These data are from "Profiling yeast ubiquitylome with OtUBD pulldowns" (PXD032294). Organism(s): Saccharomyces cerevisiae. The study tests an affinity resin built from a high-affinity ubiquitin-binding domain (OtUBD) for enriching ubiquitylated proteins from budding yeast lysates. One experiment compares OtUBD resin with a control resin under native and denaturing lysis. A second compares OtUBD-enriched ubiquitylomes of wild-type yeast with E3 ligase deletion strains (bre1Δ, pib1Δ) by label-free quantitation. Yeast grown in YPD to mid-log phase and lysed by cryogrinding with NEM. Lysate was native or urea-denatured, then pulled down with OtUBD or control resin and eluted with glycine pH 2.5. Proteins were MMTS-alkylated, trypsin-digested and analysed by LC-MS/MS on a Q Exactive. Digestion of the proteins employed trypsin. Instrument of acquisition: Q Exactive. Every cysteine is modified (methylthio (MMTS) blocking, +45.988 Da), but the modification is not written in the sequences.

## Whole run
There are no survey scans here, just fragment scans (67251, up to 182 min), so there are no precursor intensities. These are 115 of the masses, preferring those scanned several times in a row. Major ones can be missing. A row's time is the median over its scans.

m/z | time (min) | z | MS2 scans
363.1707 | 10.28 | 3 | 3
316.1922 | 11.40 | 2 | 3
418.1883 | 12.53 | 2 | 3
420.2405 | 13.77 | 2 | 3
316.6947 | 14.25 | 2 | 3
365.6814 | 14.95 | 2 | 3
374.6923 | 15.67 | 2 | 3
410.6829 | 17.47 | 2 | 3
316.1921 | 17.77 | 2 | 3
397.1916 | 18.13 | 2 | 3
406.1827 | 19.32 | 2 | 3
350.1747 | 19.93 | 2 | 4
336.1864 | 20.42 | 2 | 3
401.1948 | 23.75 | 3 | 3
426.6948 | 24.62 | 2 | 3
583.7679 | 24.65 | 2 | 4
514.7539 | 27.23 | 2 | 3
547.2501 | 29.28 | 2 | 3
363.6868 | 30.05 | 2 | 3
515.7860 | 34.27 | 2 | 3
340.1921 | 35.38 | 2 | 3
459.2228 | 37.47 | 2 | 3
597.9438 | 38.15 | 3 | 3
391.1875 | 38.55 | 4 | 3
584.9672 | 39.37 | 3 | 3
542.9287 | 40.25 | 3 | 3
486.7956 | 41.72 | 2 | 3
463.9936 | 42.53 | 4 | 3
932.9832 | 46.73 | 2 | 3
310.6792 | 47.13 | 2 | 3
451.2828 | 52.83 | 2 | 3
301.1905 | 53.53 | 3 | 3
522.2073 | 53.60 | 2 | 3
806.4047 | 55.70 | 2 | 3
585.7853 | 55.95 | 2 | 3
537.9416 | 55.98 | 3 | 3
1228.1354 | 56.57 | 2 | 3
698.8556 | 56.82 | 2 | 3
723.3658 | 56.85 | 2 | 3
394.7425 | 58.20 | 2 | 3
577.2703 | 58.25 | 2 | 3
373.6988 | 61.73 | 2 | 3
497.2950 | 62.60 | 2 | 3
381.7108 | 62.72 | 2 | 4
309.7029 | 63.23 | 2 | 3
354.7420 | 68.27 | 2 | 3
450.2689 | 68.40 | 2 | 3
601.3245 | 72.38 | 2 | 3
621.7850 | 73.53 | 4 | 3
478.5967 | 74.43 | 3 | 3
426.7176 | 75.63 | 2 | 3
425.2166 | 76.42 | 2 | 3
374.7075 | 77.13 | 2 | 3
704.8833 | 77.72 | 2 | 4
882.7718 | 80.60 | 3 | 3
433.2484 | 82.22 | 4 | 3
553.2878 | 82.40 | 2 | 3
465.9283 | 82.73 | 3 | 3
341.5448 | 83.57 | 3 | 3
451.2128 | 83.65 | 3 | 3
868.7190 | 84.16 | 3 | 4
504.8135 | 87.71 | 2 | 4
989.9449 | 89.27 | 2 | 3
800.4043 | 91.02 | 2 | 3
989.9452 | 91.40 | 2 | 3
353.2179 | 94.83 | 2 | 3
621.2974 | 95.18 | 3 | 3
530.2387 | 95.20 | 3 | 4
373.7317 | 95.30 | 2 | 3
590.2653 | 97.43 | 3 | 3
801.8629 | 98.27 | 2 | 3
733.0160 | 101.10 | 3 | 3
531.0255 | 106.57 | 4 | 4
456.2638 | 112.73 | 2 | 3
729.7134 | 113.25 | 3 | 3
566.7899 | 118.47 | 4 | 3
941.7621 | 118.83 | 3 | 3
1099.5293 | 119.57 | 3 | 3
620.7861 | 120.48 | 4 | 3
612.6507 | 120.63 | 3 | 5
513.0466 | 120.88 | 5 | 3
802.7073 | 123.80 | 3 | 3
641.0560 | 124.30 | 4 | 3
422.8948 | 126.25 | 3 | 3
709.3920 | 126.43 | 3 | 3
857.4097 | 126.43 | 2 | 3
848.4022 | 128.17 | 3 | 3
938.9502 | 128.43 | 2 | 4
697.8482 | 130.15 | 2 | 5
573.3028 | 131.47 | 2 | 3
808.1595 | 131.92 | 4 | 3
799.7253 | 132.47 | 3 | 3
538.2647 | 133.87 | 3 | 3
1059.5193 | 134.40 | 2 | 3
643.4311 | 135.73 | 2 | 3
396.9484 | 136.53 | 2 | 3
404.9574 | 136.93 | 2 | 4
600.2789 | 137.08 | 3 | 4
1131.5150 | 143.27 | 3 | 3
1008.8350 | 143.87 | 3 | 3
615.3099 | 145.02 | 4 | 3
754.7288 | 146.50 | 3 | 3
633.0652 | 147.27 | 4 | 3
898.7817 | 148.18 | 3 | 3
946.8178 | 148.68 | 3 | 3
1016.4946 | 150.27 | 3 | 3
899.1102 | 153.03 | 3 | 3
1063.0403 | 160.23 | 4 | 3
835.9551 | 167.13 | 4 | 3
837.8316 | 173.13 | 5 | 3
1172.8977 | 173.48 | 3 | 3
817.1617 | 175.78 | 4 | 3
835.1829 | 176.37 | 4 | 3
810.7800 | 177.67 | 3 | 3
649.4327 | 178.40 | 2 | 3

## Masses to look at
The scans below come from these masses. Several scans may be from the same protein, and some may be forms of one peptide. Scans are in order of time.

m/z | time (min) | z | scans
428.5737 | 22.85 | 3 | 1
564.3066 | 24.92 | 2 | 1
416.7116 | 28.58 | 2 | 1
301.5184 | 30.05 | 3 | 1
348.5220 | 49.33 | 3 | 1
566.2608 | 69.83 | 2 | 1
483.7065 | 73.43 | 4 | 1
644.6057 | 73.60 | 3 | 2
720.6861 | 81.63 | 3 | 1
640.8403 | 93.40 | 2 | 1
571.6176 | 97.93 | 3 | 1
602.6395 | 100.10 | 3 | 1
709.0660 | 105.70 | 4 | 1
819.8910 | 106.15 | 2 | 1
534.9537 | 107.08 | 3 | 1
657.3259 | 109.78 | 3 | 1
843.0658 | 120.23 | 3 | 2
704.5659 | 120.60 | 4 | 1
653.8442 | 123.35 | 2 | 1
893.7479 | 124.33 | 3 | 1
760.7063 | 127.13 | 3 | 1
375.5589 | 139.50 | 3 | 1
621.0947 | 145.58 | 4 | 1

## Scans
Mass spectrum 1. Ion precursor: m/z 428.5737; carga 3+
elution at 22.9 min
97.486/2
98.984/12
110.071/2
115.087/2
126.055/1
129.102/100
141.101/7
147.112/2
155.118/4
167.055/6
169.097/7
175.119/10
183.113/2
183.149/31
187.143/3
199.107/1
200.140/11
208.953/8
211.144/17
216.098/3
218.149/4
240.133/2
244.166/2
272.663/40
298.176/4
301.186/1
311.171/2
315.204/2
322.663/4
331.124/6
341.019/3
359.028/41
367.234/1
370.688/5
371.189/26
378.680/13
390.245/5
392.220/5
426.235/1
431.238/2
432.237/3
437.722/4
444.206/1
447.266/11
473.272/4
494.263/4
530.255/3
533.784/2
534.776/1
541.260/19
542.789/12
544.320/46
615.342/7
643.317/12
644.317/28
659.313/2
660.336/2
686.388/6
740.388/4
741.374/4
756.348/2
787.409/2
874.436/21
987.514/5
Candidate peptides:
1. AKPLSQDPGSKR | very strong
Protein: tRNA (guanine-N(7)-)-methyltransferase (TRM8, Q12009)
Marked peaks: 175.12: y1, 390.25: y3, 447.27: y4, 544.32: y5, 272.66: y5++, 787.41: y7, 874.44: y8, 437.72: y8++, 987.51: y9, 494.26: y9++, 542.79: y10++, 200.14: b2, 740.39: b7, 533.78: y10-H2O++, 183.11: b2-NH3, 298.18: internal PLS, 331.12: internal SQD, 426.24: internal PLSQ, 444.21: internal LSQD, 541.26: internal PLSQD

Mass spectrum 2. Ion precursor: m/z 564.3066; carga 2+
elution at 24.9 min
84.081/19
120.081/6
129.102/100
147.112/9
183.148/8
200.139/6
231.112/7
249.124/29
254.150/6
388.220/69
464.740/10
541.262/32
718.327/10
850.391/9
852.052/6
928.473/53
Relative to scan 1, the neutral mass is about 156.10 Da lighter. The peaks in common include scan 1's b2. Moved by the same mass, divided by the ion's charge: scan 1's y5 to 388.22 (y4 here), y8 to 718.33 (y7 here), y10++ to 464.74 (y9++ here).
Candidate peptides:
1. AKPLSQDPGSK | strong
Protein: tRNA (guanine-N(7)-)-methyltransferase (TRM8, Q12009)
Marked peaks: 147.11: y1, 388.22: y4, 718.33: y7, 928.47: y9, 464.74: y9++, 200.14: b2, 129.10: y1-H2O, 541.26: internal PLSQD, 84.08: imm K-NH3

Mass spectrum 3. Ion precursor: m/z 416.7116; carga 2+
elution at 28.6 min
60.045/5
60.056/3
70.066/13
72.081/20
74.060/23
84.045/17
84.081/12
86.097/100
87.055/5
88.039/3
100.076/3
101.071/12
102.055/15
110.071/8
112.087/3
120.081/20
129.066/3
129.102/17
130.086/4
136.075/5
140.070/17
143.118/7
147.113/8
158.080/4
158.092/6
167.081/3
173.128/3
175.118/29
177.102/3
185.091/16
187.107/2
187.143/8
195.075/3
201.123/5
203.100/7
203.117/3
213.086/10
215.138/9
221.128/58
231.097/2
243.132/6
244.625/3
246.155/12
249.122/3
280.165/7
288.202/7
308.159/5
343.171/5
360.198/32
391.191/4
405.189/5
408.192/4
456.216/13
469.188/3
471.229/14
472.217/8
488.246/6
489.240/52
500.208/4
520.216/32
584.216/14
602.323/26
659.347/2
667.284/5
Candidate peptides:
1. ETLENAR | very strong
Protein: t-SNARE VTI1 (VTI1, Q04338)
Marked peaks: 175.12: y1, 246.16: y2, 360.20: y3, 489.24: y4, 602.32: y5, 231.10: b2, 158.09: y1-NH3, 343.17: y3-NH3, 471.23: y4-H2O, 472.22: y4-NH3, 213.09: b2-H2O, 102.06: a1, 203.10: a2, 187.14: internal TL-CO, 215.14: internal TL, 243.13: internal LE, 74.06: imm T, 84.05: imm E-H2O, 86.10: imm L/I, 87.06: imm N, 112.09: imm R-NH3

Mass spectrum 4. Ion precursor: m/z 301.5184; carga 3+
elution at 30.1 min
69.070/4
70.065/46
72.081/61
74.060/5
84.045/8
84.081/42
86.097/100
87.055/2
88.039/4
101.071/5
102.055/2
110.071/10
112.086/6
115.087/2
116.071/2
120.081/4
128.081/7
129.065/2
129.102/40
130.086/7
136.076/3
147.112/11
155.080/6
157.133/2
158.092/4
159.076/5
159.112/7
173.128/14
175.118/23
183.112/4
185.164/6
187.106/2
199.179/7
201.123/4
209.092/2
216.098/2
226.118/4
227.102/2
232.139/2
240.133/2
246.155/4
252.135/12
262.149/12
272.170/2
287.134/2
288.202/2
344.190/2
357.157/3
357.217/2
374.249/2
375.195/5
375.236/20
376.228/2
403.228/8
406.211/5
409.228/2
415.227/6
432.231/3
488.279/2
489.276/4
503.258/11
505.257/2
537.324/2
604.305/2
Candidate peptides:
1. KQSAIISR | very strong
Protein: E3 ubiquitin-protein ligase HUL5 (HUL5, P53119)
Marked peaks: 175.12: y1, 262.15: y2, 375.24: y3, 344.19: b3, 415.23: b4, 158.09: y1-NH3, 357.22: y3-H2O, 240.13: b2-NH3, 120.08: b2-H2O++, 287.13: internal QSA, 84.05: imm Q-NH3, 84.08: imm K-NH3, 86.10: imm L/I, 101.07: imm Q, 112.09: imm R-NH3

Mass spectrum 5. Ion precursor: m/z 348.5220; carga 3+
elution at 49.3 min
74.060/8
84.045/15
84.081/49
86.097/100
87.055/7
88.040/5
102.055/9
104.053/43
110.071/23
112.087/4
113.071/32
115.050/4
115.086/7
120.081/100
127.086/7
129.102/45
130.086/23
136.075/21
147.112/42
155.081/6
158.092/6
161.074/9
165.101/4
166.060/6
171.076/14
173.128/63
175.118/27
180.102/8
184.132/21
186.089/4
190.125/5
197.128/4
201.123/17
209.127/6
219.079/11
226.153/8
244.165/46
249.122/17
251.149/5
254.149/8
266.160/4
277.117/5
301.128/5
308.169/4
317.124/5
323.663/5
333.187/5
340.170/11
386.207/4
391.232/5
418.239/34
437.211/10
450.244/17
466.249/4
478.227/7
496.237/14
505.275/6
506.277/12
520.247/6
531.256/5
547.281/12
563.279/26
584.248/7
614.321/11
Candidate peptides:
1. VGPTIEYHK | weak
Protein: Myosin-3 (MYO3, A6ZZJ1), if the peptide is right
Marked peaks: 147.11: y1, 74.06: y1++, 254.15: b3, 130.09: y1-NH3, 266.16: y2-H2O, 129.10: a2, 226.15: a3, 84.05: imm E-H2O, 84.08: imm K-NH3, 86.10: imm L/I, 102.06: imm E, 110.07: imm H, 136.08: imm Y

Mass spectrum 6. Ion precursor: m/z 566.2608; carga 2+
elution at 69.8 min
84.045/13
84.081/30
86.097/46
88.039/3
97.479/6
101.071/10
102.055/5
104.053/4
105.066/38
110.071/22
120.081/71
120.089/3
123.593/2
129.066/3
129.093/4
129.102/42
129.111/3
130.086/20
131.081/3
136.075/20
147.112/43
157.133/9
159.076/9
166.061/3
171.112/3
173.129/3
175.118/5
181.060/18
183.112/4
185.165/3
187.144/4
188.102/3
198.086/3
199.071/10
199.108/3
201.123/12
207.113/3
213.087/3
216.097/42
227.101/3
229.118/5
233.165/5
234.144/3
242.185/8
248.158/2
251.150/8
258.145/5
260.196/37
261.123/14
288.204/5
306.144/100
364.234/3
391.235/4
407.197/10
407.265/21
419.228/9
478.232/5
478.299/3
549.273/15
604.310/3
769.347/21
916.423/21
Candidate peptides:
1. SQFGYAAMEK | very strong
Protein: Polyamine transporter 4 (TPO4, Q12256)
Marked peaks: 147.11: y1, 407.20: y3, 478.23: y4, 549.27: y5, 769.35: y7, 916.42: y8, 216.10: b2, 129.10: y1-H2O, 130.09: y1-NH3, 258.15: y2-H2O, 198.09: b2-H2O, 199.07: b2-NH3, 188.10: a2, 306.14: internal YAA, 84.05: imm E-H2O, 84.08: imm K-NH3, 101.07: imm Q, 102.06: imm E, 104.05: imm M, 120.08: imm F, 136.08: imm Y

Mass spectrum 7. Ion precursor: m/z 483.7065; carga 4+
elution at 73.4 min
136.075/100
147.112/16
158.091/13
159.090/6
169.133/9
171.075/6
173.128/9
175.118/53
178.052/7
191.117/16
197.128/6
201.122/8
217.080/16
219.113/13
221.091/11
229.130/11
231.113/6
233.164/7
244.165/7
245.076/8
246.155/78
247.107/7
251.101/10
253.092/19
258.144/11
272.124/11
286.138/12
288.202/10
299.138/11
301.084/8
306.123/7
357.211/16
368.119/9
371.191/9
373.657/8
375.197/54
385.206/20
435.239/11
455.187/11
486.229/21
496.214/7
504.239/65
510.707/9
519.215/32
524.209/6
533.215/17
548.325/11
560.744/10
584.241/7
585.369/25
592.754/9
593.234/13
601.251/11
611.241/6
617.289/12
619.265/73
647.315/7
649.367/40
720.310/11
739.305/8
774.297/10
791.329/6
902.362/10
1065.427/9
Candidate peptides:
1. HDDKDYYGAFTDEEAR | very strong
Protein: Thiamine transporter (THI7, Q05998) (or a close relative)
Marked peaks: 175.12: y1, 246.16: y2, 375.20: y3, 504.24: y4, 619.27: y5, 720.31: y6, 253.09: b2, 368.12: b3, 496.21: b4, 611.24: b5, 306.12: b5++, 774.30: b6, 1065.43: b9, 533.22: b9++, 158.09: y1-NH3, 229.13: y2-NH3, 486.23: y4-H2O, 601.25: y5-H2O, 593.23: b5-H2O, 524.21: b9-H2O++, 191.12: internal AF-CO, 217.08: internal TD, 219.11: internal AF, 221.09: internal YG, 245.08: internal DE, 136.08: imm Y

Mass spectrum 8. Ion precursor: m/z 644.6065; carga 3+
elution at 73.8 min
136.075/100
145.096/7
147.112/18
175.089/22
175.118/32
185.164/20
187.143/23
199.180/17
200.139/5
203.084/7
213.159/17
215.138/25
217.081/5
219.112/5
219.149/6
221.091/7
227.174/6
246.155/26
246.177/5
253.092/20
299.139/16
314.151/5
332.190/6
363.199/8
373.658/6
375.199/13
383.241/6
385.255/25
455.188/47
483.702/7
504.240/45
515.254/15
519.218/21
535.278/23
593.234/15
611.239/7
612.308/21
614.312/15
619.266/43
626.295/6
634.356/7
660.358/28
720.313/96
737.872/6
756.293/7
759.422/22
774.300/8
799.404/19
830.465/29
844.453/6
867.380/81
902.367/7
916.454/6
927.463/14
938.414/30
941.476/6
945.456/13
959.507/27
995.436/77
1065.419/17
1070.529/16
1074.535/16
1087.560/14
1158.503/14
The same neutral mass as scan 7, at another charge and at about the same time. Recurring here: scan 7's b6, b9, y1, y2, y3, y4, y5 and y6.
Candidate peptides:
1. HDDKDYYGAFTDEEAR | very strong
Protein: Thiamine transporter (THI7, Q05998) (or a close relative)
Marked peaks: 175.12: y1, 246.16: y2, 375.20: y3, 504.24: y4, 619.27: y5, 720.31: y6, 867.38: y7, 938.41: y8, 995.44: y9, 1158.50: y10, 253.09: b2, 611.24: b5, 774.30: b6, 1065.42: b9, 593.23: b5-H2O, 756.29: b6-H2O, 217.08: internal TD, 219.11: internal AF, 221.09: internal YG, 455.19: internal YYGA, 136.08: imm Y

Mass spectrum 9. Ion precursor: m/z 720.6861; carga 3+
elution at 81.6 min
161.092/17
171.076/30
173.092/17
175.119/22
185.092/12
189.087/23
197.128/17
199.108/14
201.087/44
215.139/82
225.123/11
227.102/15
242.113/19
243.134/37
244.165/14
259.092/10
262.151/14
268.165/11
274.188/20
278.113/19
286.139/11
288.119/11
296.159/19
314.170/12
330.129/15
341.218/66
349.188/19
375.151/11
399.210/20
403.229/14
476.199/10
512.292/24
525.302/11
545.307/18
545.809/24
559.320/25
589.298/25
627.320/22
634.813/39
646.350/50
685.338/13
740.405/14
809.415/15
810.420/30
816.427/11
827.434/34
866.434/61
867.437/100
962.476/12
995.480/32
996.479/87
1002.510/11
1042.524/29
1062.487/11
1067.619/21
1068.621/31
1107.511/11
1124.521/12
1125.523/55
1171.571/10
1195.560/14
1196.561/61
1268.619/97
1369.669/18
Candidate peptides:
1. TSADTLTTTPESQSLDLHSR | very strong
Protein: Nitrogen permease reactivator protein (NPR1, P22211)
Marked peaks: 175.12: y1, 262.15: y2, 399.21: y3, 512.29: y4, 627.32: y5, 740.41: y6, 827.43: y7, 1042.52: y9, 1171.57: y10, 1268.62: y11, 634.81: y11++, 1369.67: y12, 685.34: y12++, 189.09: b2, 375.15: b4, 476.20: b5, 171.08: b2-H2O, 242.11: b3-H2O, 161.09: a2, 288.12: internal ADT

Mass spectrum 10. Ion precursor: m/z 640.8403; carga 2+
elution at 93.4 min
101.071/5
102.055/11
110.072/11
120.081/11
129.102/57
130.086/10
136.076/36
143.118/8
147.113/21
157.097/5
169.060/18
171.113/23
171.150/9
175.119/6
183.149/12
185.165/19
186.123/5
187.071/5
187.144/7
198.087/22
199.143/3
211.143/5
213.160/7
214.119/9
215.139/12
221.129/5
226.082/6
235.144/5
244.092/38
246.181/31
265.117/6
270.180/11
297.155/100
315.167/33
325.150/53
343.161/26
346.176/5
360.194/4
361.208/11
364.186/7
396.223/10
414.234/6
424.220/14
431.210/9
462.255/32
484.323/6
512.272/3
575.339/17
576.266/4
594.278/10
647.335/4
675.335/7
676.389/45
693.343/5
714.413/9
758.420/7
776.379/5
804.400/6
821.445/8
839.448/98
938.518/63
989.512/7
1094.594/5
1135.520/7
Candidate peptides:
1. EGGVVYTITDVK | very strong
Protein: tRNA (guanine-N(7)-)-methyltransferase (TRM8, Q12009)
Marked peaks: 147.11: y1, 246.18: y2, 361.21: y3, 462.26: y4, 575.34: y5, 676.39: y6, 839.45: y7, 938.52: y8, 187.07: b2, 244.09: b3, 343.16: b4, 129.10: y1-H2O, 130.09: y1-NH3, 821.45: y7-H2O, 169.06: b2-H2O, 226.08: b3-H2O, 325.15: b4-H2O, 424.22: b5-H2O, 102.06: a1, 315.17: a4, 157.10: internal GV, 171.15: internal VV-CO, 187.14: internal TI-CO, 199.14: internal VV, 214.12: internal GGV, 215.14: internal TI, 265.12: internal YT, 346.18: internal VYT-H2O, 364.19: internal VYT, 431.21: internal TITD, 136.08: imm Y

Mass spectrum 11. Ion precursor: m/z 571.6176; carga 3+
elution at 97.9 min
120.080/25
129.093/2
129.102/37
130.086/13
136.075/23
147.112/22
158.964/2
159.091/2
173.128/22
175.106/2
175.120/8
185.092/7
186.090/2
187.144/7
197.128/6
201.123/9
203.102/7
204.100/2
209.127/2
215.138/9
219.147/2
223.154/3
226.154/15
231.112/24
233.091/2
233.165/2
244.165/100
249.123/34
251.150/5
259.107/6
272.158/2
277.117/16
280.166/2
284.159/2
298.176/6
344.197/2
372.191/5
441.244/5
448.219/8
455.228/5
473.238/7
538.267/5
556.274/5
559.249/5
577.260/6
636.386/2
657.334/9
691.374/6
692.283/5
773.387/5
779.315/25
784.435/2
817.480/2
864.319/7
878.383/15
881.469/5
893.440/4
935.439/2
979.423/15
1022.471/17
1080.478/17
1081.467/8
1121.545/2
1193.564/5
Candidate peptides:
1. EFLTTVSDEGFKDPK | very strong
Protein: E3 ubiquitin-protein ligase HUL5 (HUL5, P53119)
Marked peaks: 147.11: y1, 244.17: y2, 935.44: y8, 1121.55: y10, 277.12: b2, 691.37: b6, 893.44: b8, 1022.47: b9, 129.10: y1-H2O, 130.09: y1-NH3, 226.15: y2-H2O, 259.11: b2-H2O, 372.19: b3-H2O, 473.24: b4-H2O, 249.12: a2, 173.13: internal TV-CO, 175.11: internal TT-CO, 185.09: internal TT-H2O, 187.14: internal LT-CO, 197.13: internal LT-H2O, 201.12: internal TV, 203.10: internal TT, 215.14: internal LT, 448.22: internal GFKD, 120.08: imm F

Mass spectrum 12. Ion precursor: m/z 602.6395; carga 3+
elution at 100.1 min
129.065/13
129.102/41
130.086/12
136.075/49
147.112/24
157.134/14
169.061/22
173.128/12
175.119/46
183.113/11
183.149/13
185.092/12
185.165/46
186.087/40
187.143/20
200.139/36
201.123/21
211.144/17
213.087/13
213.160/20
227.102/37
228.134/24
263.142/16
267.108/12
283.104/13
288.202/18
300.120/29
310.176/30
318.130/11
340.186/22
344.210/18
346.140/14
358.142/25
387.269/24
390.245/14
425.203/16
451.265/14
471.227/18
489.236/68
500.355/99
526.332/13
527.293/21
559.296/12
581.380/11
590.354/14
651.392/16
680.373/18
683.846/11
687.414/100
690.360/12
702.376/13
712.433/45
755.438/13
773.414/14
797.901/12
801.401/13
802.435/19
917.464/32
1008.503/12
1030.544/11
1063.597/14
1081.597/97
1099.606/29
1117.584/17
Candidate peptides:
1. GQNIEFSLDDPSISKR | very strong
Protein: Lipid phosphate phosphatase 1 (LPP1, Q04396)
Marked peaks: 175.12: y1, 390.25: y3, 590.35: y5, 687.41: y6, 344.21: y6++, 802.44: y7, 917.46: y8, 1030.54: y9, 1117.58: y10, 559.30: y10++, 186.09: b2, 169.06: b2-NH3, 283.10: b3-NH3, 300.12: internal DPS

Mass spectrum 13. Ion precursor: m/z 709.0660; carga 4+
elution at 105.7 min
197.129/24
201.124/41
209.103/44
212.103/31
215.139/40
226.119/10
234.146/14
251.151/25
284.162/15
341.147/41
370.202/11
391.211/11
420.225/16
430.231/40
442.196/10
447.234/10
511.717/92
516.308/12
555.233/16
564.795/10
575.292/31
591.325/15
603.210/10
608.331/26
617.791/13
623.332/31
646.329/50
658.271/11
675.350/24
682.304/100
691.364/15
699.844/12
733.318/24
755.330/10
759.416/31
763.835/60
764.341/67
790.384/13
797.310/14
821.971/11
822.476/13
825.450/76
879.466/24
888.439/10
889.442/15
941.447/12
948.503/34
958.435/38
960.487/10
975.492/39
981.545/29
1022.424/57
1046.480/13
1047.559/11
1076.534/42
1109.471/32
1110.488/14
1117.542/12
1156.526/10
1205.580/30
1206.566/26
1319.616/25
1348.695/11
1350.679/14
Candidate peptides:
1. AHSNPFSDHQLEYPVSPQDM(ox)DWSK isolated at M+2 | strong
Protein: tRNA (guanine-N(7)-)-methyltransferase (TRM8, Q12009)
Marked peaks: 234.15: y2, 420.23: y3, 797.31: y6, 1022.42: y8, 511.72: y8++, 1109.47: y9, 555.23: y9++, 209.10: b2, 617.79: b11++, 682.30: b12++, 763.84: b13++, 733.32: y6-CH4SO, 755.33: b13-NH3++, 284.16: internal PVS, 341.15: internal PQD, 603.21: internal PQDM(ox)D, 764.34: b13++ isotope

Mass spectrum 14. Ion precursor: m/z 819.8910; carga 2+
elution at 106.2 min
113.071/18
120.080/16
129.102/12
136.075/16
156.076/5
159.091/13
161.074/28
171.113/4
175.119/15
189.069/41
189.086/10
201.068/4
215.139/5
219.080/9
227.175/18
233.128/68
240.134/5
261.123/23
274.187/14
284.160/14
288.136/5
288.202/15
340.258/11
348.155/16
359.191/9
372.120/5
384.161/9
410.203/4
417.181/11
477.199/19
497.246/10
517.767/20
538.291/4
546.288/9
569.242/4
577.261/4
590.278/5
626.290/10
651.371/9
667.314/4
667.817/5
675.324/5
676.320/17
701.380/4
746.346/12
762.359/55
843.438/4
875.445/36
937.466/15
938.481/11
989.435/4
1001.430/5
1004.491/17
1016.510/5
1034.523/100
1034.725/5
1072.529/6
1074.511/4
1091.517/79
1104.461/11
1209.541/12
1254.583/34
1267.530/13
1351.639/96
Candidate peptides:
1. GMVPYSEISEEEIR | very strong
Protein: Thiamine transporter (THI7, Q05998) (or a close relative)
Marked peaks: 175.12: y1, 288.20: y2, 546.29: y4, 675.32: y5, 762.36: y6, 875.45: y7, 1004.49: y8, 1091.52: y9, 1254.58: y10, 1351.64: y11, 676.32: y11++, 189.07: b2, 288.14: b3, 667.31: y11-H2O++, 161.07: a2, 233.13: internal PY-CO, 261.12: internal PY, 348.16: internal PYS, 477.20: internal PYSE, 590.28: internal PYSEI, 136.08: imm Y, 667.82: y11-H2O++ isotope

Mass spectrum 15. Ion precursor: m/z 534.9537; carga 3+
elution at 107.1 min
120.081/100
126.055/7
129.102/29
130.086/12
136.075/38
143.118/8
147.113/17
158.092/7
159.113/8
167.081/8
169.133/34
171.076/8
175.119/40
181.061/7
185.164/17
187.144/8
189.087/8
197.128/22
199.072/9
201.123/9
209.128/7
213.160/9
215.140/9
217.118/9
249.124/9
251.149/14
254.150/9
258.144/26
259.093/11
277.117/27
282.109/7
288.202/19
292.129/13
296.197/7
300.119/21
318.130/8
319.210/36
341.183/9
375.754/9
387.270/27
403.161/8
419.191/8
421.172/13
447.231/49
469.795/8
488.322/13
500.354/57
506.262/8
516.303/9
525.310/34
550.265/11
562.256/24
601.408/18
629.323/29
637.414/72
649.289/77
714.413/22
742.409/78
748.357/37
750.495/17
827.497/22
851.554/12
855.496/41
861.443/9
Candidate peptides:
1. ICRPLIIVSDGQSR | very strong
Protein: DNA-directed RNA polymerase III subunit RPC2 (RET1, P22276)
Marked peaks: 175.12: y1, 447.23: y4, 562.26: y5, 649.29: y6, 748.36: y7, 861.44: y8, 419.19: b3, 629.32: b5, 742.41: b6, 855.50: b7, 158.09: y1-NH3, 714.41: a6, 827.50: a7

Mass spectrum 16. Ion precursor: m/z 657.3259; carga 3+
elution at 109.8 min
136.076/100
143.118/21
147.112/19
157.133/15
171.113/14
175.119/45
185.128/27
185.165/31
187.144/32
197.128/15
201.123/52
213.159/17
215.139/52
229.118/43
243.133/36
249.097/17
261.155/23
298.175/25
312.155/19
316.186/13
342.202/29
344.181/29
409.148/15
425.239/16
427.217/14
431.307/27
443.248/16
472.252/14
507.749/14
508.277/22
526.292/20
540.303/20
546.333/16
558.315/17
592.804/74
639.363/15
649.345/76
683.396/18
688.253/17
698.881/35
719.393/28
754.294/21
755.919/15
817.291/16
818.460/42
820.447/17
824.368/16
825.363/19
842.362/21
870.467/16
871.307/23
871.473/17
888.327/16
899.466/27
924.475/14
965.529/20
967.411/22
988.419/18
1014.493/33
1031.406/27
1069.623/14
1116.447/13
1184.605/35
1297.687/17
Candidate peptides:
1. QHLDSFNYFVDTDLKK | strong
Protein: DNA-directed RNA polymerase III subunit RPC2 (RET1, P22276)
Marked peaks: 147.11: y1, 719.39: y6, 818.46: y7, 965.53: y8, 249.10: b2-NH3, 824.37: b7-H2O, 825.36: b7-NH3, 988.42: b8-NH3, 136.08: imm Y

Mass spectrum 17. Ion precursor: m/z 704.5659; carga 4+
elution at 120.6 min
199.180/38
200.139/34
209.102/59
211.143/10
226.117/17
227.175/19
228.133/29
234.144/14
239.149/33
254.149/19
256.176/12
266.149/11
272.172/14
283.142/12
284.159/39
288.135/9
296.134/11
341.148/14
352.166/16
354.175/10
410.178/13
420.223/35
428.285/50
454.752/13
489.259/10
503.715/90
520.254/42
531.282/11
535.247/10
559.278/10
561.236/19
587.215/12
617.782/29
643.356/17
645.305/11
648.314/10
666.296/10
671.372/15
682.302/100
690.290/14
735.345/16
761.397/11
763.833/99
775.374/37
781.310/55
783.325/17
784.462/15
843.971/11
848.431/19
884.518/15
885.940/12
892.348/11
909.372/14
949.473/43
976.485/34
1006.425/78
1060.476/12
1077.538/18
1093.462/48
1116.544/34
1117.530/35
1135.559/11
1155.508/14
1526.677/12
Candidate peptides:
1. AHSNPFSDHQLEYPVSPQDMDWSK | very strong
Protein: tRNA (guanine-N(7)-)-methyltransferase (TRM8, Q12009)
Marked peaks: 234.14: y2, 420.22: y3, 535.25: y4, 666.30: y5, 781.31: y6, 909.37: y7, 1006.43: y8, 503.72: y8++, 1093.46: y9, 209.10: b2, 296.13: b3, 410.18: b4, 561.24: b10++, 617.78: b11++, 682.30: b12++, 1526.68: b13, 763.83: b13++, 892.35: y7-NH3, 226.12: internal PQ, 266.15: internal PVS-H2O, 284.16: internal PVS, 587.22: internal PQDMD

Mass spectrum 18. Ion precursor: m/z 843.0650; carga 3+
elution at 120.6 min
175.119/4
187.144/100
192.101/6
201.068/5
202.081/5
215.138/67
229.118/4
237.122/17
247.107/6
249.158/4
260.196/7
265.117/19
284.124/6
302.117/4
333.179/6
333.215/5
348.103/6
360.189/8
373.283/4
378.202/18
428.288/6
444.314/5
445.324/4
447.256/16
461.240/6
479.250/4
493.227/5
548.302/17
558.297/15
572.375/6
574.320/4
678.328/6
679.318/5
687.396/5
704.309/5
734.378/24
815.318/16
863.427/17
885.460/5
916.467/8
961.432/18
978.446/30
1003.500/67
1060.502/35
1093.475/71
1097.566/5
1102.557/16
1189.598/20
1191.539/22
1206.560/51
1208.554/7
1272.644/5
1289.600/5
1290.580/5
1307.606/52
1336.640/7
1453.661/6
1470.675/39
Candidate peptides:
1. GPEPSHIDQVMM(ox)SVSDNDQALIK | very strong
Protein: DNA-directed RNA polymerase III subunit RPC2 (RET1, P22276)
Marked peaks: 260.20: y2, 373.28: y3, 187.14: y3++, 444.31: y4, 572.38: y5, 687.40: y6, 916.47: y8, 1003.50: y9, 1102.56: y10, 1189.60: y11, 1336.64: y12, 284.12: b3, 961.43: b9, 1060.50: b10, 1191.54: b11, 1272.64: y12-CH4SO, 704.31: b13-H2O++

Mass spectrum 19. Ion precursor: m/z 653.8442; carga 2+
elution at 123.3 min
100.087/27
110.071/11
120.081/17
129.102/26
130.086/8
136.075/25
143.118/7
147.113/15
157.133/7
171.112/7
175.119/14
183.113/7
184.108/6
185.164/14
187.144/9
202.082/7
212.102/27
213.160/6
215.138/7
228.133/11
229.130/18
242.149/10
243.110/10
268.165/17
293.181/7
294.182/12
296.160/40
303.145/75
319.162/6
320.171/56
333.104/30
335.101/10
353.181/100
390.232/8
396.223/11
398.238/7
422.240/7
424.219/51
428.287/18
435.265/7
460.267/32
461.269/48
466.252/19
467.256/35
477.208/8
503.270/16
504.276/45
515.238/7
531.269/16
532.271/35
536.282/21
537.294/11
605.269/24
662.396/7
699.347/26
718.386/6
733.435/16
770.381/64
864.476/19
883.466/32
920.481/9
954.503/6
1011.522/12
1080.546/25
Candidate peptides:
1. (pyro)-QAIGAIAYNQFK | very strong
Protein: DNA-directed RNA polymerase III subunit RPC2 (RET1, P22276)
Marked peaks: 147.11: y1, 294.18: y2, 422.24: y3, 536.28: y4, 699.35: y5, 770.38: y6, 883.47: y7, 954.50: y8, 1011.52: y9, 296.16: b3, 353.18: b4, 424.22: b5, 129.10: y1-H2O, 130.09: y1-NH3, 268.17: a3, 396.22: a5, 242.15: internal AIG, 477.21: internal AYNQ, 120.08: imm F, 136.08: imm Y

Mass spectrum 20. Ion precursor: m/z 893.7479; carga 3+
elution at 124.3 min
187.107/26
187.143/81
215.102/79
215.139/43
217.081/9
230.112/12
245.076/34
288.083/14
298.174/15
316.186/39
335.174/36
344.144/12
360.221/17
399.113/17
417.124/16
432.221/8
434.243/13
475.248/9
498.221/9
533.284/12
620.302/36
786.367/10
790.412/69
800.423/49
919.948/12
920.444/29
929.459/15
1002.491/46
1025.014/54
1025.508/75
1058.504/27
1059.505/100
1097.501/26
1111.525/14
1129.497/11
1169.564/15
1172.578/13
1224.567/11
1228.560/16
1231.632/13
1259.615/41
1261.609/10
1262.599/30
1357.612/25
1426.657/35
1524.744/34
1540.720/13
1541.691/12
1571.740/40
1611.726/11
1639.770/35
Candidate peptides:
1. VDEN(deam)GDPIWQHQSLGPDGLGEVGMK | strong
2. VDENGDPIWQ(deam)HQSLGPDGLGEVGMK | very weak
The doubt is over which residue is modified.
Protein: DNA-directed RNA polymerase III subunit RPC2 (RET1, P22276)
Marked peaks, taking the likeliest candidate: 335.17: y3, 434.24: y4, 620.30: y6, 790.41: y8, 1002.49: y10, 1059.51: y11, 1259.62: y13, 1524.74: y15, 919.95: y17++, 1025.01: y19++, 215.10: b2, 344.14: b3, 1224.57: y23-NH3++, 187.11: a2, 217.08: internal DE-CO, 245.08: internal DE, 288.08: internal N(deam)GD, 417.12: internal DEN(deam)G, 1025.51: y19++ isotope

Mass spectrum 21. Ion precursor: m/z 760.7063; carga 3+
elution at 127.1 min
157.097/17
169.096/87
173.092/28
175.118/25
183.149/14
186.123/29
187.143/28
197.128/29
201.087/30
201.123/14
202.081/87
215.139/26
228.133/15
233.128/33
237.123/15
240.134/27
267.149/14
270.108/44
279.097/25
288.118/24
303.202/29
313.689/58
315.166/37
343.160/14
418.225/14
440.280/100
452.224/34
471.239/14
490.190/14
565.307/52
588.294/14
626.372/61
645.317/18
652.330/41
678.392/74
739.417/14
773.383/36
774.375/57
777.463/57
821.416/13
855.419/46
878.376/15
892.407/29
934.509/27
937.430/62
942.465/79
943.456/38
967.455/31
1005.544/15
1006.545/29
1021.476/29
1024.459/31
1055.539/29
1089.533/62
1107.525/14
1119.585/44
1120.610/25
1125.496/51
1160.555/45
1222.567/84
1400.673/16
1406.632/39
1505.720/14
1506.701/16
Candidate peptides:
1. LQKASMDSNNANATQSRSISR isolated at M+1 | very weak
2. LQKASMDSNNAN(deam)ATQSRSISR | very weak
3. LQKASMDSNN(deam)ANATQSRSISR | very weak
4. LQKASMDSN(deam)NANATQSRSISR | very weak
The 1 Da shift has two readings: isotope or deamidation.
Protein: Nitrogen permease reactivator protein (NPR1, P22211), if the peptide is right
Marked peaks, taking the likeliest candidate: 175.12: y1, 934.51: y8, 1005.54: y9, 1119.59: y10, 1505.72: y14, 774.38: b7, 1160.56: b11, 1400.67: y13-H2O, 1006.55: y9 isotope

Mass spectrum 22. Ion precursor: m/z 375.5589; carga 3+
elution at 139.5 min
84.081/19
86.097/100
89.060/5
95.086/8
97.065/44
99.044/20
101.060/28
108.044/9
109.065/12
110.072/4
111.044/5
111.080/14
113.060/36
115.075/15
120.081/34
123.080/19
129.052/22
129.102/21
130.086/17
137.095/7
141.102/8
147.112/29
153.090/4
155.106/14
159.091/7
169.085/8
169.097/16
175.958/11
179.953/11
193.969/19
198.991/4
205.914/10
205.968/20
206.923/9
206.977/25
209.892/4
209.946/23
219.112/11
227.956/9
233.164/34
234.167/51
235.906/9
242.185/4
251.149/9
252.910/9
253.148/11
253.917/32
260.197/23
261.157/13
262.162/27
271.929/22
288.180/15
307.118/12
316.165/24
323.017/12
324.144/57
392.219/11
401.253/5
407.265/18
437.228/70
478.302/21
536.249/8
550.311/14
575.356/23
Candidate peptides:
1. WHLLPAFLK | very strong
Protein: DNA-directed RNA polymerase III subunit RPC2 (RET1, P22276)
Marked peaks: 147.11: y1, 260.20: y2, 407.27: y3, 478.30: y4, 575.36: y5, 288.18: y5++, 324.14: b2, 437.23: b3, 550.31: b4, 129.10: y1-H2O, 130.09: y1-NH3, 242.19: y2-H2O, 316.17: internal PAF, 84.08: imm K-NH3, 86.10: imm L/I, 110.07: imm H, 120.08: imm F, 159.09: imm W

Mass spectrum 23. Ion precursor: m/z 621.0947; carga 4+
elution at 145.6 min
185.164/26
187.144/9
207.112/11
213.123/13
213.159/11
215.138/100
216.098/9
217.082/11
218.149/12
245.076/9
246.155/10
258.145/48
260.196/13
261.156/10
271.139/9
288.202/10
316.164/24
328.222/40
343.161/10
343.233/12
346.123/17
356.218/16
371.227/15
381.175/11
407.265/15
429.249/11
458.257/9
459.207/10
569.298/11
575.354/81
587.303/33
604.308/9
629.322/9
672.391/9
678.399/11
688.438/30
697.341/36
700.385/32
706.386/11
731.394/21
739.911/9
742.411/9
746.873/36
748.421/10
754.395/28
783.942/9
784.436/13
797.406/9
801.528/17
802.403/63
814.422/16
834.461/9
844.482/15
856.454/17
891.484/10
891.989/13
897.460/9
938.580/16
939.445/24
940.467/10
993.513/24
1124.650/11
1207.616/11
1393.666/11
Compared with scan 22, this peptide measures about 1356.69 Da heavier. Shared peaks include scan 22's y2, y3 and y5.
Candidate peptides:
1. KLTDEINTAQDKWHLLPAFLK | very strong
Protein: DNA-directed RNA polymerase III subunit RPC2 (RET1, P22276)
Marked peaks: 260.20: y2, 407.27: y3, 575.35: y5, 688.44: y6, 801.53: y7, 938.58: y8, 1124.65: y9, 748.42: y12++, 783.94: y13++, 834.46: y14++, 891.48: y15++, 343.23: b3, 458.26: b4, 587.30: b5, 700.39: b6, 814.42: b7, 897.46: b15++, 739.91: y12-NH3++, 569.30: b5-H2O, 797.41: b7-NH3, 993.51: b17-H2O++, 672.39: a6, 316.16: internal PAF, 346.12: internal TDE, 429.25: internal LPAF, 459.21: internal LTDE, 891.99: y15++ isotope

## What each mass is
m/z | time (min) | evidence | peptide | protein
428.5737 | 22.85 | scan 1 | AKPLSQDPGSKR | TRM8
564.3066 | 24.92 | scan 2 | AKPLSQDPGSK | TRM8
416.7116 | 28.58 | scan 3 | ETLENAR | VTI1
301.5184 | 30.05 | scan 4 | KQSAIISR | HUL5
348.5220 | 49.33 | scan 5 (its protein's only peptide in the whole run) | VGPTIEYHK (uncertain) | MYO3, if the peptide is right (rests on one peptide)
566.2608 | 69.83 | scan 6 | SQFGYAAMEK | TPO4
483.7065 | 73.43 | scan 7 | HDDKDYYGAFTDEEAR | THI7 (or a close relative)
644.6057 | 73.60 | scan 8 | HDDKDYYGAFTDEEAR | THI7 (or a close relative)
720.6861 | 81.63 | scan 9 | TSADTLTTTPESQSLDLHSR | NPR1
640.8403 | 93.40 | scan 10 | EGGVVYTITDVK | TRM8
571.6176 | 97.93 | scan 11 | EFLTTVSDEGFKDPK | HUL5
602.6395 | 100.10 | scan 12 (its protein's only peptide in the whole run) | GQNIEFSLDDPSISKR | LPP1 (rests on one peptide)
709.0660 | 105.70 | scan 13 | AHSNPFSDHQLEYPVSPQDM(ox)DWSK isolated at M+2 | TRM8
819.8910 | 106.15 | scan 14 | GMVPYSEISEEEIR | THI7 (or a close relative)
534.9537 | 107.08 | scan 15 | ICRPLIIVSDGQSR | RET1
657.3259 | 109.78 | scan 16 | QHLDSFNYFVDTDLKK | RET1
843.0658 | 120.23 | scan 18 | GPEPSHIDQVMM(ox)SVSDNDQALIK | RET1
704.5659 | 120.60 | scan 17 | AHSNPFSDHQLEYPVSPQDMDWSK | TRM8
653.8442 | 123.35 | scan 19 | (pyro)-QAIGAIAYNQFK | RET1
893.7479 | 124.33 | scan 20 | VDEN(deam)GDPIWQHQSLGPDGLGEVGMK (site uncertain) | RET1
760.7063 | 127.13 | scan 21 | LQKASMDSNNANATQSRSISR isolated at M+1 (only a guess) | NPR1, if the peptide is right
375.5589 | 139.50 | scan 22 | WHLLPAFLK | RET1
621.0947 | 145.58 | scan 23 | KLTDEINTAQDKWHLLPAFLK | RET1

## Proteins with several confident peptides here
- Scans 1, 2, 10, 13 and 17: 4 peptides of tRNA (guanine-N(7)-)-methyltransferase (TRM8, Q12009). These scans cover residues 3-14, 57-80 and 211-222 of its 286 residues.
- Scans 4 and 11: 2 peptides of E3 ubiquitin-protein ligase HUL5 (HUL5, P53119). These scans cover residues 553-560 and 604-618 of its 910 residues.
- Scans 7, 8 and 14: 2 peptides of Thiamine transporter (THI7, Q05998). These scans cover residues 510-525 and 528-541 of its 598 residues. Each could also come from a close relative.
- Scans 15, 16, 18, 19, 20, 22 and 23: 7 peptides of DNA-directed RNA polymerase III subunit RPC2 (RET1, P22276). These scans cover residues 33-53, 60-75, 608-621, 708-719, 811-835 and 875-897 of its 1149 residues.